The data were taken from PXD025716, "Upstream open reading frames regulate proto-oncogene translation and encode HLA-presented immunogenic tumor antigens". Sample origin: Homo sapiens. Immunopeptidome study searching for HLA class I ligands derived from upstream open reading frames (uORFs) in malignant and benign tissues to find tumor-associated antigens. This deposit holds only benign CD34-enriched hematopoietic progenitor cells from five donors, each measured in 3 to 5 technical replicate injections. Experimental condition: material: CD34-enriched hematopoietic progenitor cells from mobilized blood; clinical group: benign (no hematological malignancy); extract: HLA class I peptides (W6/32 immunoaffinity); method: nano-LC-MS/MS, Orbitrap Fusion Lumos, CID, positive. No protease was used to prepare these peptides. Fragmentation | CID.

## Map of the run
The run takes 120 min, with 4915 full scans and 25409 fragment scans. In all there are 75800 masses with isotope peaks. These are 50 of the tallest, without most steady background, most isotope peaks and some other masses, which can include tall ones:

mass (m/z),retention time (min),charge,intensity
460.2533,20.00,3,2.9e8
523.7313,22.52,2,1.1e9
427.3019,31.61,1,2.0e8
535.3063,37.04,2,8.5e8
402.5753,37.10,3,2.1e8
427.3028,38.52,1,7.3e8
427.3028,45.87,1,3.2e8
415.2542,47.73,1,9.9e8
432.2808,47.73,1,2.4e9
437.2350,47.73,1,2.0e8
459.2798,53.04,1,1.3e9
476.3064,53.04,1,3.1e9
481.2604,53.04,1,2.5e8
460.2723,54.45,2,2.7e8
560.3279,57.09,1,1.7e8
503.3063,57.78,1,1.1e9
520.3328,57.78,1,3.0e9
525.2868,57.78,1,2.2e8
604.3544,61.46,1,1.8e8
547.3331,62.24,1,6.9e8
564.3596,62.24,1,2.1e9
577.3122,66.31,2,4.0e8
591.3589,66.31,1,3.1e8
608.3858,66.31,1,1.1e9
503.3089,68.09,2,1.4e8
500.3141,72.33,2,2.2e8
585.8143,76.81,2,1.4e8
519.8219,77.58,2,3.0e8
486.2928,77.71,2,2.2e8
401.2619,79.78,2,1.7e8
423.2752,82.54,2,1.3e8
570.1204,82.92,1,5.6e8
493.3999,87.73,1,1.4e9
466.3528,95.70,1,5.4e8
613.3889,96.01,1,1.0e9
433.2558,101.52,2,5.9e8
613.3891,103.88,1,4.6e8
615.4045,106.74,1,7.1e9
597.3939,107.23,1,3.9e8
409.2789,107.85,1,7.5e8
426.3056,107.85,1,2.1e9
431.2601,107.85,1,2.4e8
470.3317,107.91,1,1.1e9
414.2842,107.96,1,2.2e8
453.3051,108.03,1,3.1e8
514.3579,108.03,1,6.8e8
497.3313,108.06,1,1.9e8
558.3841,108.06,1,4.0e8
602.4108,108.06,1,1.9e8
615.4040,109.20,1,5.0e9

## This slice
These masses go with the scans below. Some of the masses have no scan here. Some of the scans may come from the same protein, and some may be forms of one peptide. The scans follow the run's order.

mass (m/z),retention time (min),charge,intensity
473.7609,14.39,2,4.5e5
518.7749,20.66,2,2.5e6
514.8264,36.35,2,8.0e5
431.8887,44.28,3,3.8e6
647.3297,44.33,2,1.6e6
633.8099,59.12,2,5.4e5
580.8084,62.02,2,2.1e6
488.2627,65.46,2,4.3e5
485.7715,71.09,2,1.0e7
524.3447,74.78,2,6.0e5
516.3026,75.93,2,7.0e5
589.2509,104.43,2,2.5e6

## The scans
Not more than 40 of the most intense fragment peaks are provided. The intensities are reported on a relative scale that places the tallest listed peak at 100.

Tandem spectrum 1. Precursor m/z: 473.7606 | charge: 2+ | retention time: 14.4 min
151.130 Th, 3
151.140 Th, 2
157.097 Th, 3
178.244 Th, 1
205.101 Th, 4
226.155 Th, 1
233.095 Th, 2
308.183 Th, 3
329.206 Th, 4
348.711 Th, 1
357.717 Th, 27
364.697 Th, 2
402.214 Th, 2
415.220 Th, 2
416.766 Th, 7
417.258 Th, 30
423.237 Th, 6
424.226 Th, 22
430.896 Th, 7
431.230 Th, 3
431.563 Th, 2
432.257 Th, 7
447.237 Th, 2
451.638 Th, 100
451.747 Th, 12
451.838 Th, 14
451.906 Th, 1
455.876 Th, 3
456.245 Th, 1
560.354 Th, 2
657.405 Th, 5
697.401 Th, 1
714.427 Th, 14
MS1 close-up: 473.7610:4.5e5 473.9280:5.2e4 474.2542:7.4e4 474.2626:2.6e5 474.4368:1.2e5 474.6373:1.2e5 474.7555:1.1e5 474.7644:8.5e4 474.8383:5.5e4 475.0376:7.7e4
Candidates, best first:
1. TMGPKGRTV | confident
From: 60 kDa heat shock protein, mitochondrial (HSPD1, P10809)
What each peak is: y4 432.257; y5 560.354; y6 657.405; y6²⁺ 329.206; y7 714.427; y7²⁺ 357.717; y8²⁺ 423.237; b2 233.095; b7²⁺ 364.697; b8²⁺ 415.220; y7-NH3 697.401; y7-H2O²⁺ 348.711; a2 205.101

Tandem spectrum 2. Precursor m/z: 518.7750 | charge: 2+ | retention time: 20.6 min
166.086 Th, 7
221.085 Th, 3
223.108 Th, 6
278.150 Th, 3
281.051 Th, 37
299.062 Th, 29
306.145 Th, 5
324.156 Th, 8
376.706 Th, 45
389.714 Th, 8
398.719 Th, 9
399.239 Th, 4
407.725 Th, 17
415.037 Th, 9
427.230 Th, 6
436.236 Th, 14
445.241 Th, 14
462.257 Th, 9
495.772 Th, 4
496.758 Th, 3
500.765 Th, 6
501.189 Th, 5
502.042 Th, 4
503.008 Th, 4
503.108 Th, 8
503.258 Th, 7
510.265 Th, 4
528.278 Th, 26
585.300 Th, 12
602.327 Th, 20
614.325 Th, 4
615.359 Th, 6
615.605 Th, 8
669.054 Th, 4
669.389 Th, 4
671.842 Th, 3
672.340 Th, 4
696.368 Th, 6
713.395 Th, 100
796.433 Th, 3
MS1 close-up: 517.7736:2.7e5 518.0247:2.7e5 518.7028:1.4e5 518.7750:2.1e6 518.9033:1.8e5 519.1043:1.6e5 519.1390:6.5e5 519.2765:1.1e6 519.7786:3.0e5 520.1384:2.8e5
Candidates, best first:
1. RELEGKTGF | confident
From: Calcineurin B homologous protein 3 (TESC, Q96BS2)
What each peak is: y1 166.086; y2 223.108; y3 324.156; b3 399.239; b4 528.278; b5 585.300; b6 713.395; b7²⁺ 407.725; b8²⁺ 436.236; y3-H2O 306.145; b6-NH3 696.368; b7-H2O 796.433; b7-H2O²⁺ 398.719; b8-H2O²⁺ 427.230; parent-NH3²⁺ 510.265

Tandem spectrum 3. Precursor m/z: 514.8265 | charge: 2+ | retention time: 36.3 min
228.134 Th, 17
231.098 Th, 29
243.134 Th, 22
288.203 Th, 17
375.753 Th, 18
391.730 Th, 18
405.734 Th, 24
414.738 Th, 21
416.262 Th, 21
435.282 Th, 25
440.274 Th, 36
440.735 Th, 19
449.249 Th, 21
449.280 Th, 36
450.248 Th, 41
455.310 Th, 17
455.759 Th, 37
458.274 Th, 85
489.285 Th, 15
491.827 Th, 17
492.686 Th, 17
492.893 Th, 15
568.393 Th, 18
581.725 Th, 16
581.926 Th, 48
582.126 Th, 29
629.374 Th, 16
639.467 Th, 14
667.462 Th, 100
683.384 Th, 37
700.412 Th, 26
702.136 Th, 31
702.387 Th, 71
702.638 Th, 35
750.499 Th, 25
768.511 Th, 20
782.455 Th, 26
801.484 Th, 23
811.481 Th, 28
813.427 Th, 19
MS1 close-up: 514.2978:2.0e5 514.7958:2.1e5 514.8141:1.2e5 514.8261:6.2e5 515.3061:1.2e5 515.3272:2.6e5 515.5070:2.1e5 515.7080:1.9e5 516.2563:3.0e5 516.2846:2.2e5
Candidates, best first:
1. ARVKLVTEL | confident
From: ATP-binding cassette sub-family C member 10 (ABCC10, Q5T3U5)
What each peak is: b4 455.310; b5 568.393; b6 667.462; b7 768.511; b8²⁺ 449.280; y2-H2O 243.134; b7-H2O 750.499; b7-H2O²⁺ 375.753; b8-H2O²⁺ 440.274; a6 639.467

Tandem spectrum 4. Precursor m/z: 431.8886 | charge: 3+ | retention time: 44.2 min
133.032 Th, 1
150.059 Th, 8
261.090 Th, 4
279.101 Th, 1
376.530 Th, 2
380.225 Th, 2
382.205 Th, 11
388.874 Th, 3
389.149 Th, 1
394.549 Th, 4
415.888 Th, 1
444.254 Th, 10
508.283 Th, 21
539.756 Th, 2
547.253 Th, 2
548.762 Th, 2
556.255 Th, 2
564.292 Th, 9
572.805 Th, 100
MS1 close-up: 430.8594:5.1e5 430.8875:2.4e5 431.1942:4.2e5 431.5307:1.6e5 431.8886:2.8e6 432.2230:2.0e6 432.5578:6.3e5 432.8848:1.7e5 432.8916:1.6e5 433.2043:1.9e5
Candidates, best first:
1. RRWFIQQEM | confident
From: DNA primase large subunit (PRIM2, P49643)
What each peak is: y1 150.059; y2 279.101; b5²⁺ 380.225; b6²⁺ 444.254; b7²⁺ 508.283; b8²⁺ 572.805; y2-H2O 261.090; y3-H2O 389.149; b8-NH3²⁺ 564.292

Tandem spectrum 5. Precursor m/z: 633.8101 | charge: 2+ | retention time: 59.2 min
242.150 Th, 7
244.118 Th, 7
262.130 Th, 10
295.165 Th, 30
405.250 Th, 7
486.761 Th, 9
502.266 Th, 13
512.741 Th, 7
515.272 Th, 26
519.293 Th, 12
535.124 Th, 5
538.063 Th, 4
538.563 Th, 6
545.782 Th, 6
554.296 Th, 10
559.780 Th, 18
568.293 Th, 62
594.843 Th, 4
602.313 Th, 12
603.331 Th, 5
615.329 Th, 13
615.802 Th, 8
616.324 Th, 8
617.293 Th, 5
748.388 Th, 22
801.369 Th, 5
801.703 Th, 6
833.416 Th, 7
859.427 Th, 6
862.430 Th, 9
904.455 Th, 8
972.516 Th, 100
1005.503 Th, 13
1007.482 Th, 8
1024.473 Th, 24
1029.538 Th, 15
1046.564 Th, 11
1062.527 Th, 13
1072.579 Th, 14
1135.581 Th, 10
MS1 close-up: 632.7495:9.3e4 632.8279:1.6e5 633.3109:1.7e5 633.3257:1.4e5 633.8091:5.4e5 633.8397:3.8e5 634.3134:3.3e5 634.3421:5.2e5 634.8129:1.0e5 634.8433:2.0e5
Candidates, best first:
1. RELGFTEATGW | fairly confident
From: Lysyl oxidase homolog 3 (LOXL3, P58215)
What each peak is: b5 603.331; b7 833.416; b8 904.455; b9 1005.503; b10 1062.527
Likely interfering peptide: KLYNPENIYL, 2+, precursor 633.84. Ions: y2 295.165; b3 405.250; b4 519.293; y6 748.388; y7 862.430; b8 972.516; b9 1135.581

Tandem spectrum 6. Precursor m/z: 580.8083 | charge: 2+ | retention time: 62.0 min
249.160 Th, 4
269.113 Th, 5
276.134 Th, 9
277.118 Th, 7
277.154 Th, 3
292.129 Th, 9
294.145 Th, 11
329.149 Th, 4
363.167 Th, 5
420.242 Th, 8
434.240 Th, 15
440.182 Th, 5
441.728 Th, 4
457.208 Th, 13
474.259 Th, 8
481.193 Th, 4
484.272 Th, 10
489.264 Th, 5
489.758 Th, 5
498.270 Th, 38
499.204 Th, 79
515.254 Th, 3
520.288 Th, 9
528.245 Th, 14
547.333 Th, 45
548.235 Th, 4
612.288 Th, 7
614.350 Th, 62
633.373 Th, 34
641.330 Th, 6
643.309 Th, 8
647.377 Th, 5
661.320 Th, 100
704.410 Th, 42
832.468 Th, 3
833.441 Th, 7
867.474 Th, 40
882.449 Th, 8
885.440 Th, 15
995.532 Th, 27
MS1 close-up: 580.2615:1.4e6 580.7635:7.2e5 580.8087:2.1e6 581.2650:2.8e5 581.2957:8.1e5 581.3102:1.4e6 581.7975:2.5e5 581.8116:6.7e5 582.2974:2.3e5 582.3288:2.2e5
Candidates, best first:
1. SRLYIAYQF | confident
From: Structural maintenance of chromosomes protein 2 (SMC2, O95347)
What each peak is: y2 294.145; y3 457.208; y4 528.245; y5 641.330; b4 520.288; b5 633.373; b6 704.410; b7 867.474; b7²⁺ 434.240; b8 995.532; b8²⁺ 498.270; y2-H2O 276.134; y2-NH3 277.118; y3-NH3 440.182; b8-H2O²⁺ 489.264; b8-NH3²⁺ 489.758; AYQ internal 363.167

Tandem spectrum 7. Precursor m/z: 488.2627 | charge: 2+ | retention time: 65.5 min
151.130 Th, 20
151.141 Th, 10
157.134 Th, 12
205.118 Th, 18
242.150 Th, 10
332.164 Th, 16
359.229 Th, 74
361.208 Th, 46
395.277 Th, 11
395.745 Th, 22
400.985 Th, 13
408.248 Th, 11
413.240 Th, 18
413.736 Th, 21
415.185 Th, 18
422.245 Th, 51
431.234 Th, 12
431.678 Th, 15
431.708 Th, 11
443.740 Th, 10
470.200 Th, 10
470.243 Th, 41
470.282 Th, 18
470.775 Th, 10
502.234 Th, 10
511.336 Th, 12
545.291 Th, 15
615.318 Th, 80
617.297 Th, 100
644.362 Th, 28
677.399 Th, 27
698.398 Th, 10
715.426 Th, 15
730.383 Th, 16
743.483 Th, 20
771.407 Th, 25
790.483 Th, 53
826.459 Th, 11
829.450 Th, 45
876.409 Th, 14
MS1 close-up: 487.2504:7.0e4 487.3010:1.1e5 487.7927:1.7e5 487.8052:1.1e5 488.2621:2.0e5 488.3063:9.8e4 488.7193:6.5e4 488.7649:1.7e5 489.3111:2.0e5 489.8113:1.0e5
Candidates, best first:
1. TVMVGELVGA | confident
From: Nucleolar protein 58 (NOP58, Q9Y2X3)
What each peak is: y4 359.229; y6 545.291; y7 644.362; b3 332.164; b4 431.234; b6 617.297; b7 730.383; b8 829.450; b5-H2O 470.243

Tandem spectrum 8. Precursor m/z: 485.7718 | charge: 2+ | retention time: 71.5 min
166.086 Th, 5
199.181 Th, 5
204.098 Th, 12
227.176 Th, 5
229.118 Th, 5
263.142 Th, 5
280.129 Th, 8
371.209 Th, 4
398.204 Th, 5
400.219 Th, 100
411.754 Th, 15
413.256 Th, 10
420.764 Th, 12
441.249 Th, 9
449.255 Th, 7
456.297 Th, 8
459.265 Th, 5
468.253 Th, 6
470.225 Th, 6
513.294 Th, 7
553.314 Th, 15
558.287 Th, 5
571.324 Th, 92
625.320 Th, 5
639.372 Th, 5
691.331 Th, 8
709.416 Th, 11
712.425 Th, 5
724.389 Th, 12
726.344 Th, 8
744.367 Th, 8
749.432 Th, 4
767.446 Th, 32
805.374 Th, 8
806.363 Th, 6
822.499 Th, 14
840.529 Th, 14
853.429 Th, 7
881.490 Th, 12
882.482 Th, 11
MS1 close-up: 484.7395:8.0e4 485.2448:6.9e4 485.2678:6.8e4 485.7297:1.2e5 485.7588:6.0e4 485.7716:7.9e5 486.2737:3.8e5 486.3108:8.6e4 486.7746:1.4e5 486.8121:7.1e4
Candidates, best first:
1. LLWASPVNA | confident
From: T cell receptor beta variable 6-1 (TRBV6-1, A0A0K0K1D8)
What each peak is: y2 204.098; y4 400.219; y6 558.287; y7 744.367; b2 227.176; b3 413.256; b5 571.324; b7 767.446; b8 881.490; y5-NH3 470.225; b5-H2O 553.314; b7-H2O 749.432; a2 199.181; LWA internal 371.209; SPVN internal 398.204

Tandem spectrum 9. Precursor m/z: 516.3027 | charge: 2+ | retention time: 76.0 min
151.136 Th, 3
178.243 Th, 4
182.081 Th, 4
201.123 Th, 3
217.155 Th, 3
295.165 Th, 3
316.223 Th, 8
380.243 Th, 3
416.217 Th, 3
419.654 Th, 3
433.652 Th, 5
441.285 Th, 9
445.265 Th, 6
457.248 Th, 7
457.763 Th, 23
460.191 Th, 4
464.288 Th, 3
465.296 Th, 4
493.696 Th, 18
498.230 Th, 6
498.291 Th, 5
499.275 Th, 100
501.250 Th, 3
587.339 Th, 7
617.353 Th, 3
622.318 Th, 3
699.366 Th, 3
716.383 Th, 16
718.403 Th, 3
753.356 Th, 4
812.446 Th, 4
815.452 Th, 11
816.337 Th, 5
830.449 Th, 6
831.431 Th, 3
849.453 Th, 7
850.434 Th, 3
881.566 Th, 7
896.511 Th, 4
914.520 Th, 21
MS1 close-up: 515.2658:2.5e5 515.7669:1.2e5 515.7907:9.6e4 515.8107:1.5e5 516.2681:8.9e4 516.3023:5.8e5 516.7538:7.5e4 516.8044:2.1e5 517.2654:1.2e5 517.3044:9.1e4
Candidates, best first:
1. SLLTTAEVVV | confident
From: 60 kDa heat shock protein, mitochondrial (HSPD1, P10809)
What each peak is: y2 217.155; y3 316.223; y4 445.265; y6 617.353; y7 718.403; b2 201.123; b6 587.339; b7 716.383; b8 815.452; b9 914.520; b5-H2O 498.291; b9-H2O 896.511

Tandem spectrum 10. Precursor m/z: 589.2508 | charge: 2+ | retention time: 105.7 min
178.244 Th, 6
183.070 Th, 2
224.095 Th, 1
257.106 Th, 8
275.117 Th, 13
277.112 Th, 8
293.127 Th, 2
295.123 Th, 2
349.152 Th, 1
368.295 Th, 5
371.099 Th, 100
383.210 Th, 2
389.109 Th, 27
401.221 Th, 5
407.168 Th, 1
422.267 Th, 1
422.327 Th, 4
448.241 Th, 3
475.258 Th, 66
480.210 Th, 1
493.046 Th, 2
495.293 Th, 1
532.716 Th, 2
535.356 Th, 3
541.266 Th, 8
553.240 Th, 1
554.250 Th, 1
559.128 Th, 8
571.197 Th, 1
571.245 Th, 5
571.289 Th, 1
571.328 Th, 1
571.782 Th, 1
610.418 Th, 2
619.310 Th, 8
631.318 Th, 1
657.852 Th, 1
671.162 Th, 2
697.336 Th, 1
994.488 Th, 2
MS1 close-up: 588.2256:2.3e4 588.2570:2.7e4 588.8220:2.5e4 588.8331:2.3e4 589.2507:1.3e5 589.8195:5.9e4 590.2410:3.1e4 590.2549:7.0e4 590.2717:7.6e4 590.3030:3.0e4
Candidates, best first: none found

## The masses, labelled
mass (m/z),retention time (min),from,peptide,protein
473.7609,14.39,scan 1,TMGPKGRTV,HSPD1
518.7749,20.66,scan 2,RELEGKTGF,TESC
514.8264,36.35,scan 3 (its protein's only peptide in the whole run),ARVKLVTEL,ABCC10 (rests on one peptide)
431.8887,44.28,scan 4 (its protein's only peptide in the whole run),RRWFIQQEM,PRIM2 (rests on one peptide)
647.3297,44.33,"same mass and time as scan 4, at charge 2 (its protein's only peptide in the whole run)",RRWFIQQEM,PRIM2 (rests on one peptide)
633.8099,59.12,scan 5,RELGFTEATGW,LOXL3
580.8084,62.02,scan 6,SRLYIAYQF,SMC2
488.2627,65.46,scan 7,TVMVGELVGA,NOP58
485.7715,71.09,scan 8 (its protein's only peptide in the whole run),LLWASPVNA,TRBV6-1 (rests on one peptide)
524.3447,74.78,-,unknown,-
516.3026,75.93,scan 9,SLLTTAEVVV,HSPD1
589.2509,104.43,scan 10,unknown,-

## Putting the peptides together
- Scans 1 and 9: 2 peptides of 60 kDa heat shock protein, mitochondrial (HSPD1, P10809). These scans cover residues 54-62 and 537-546 of its 573 residues.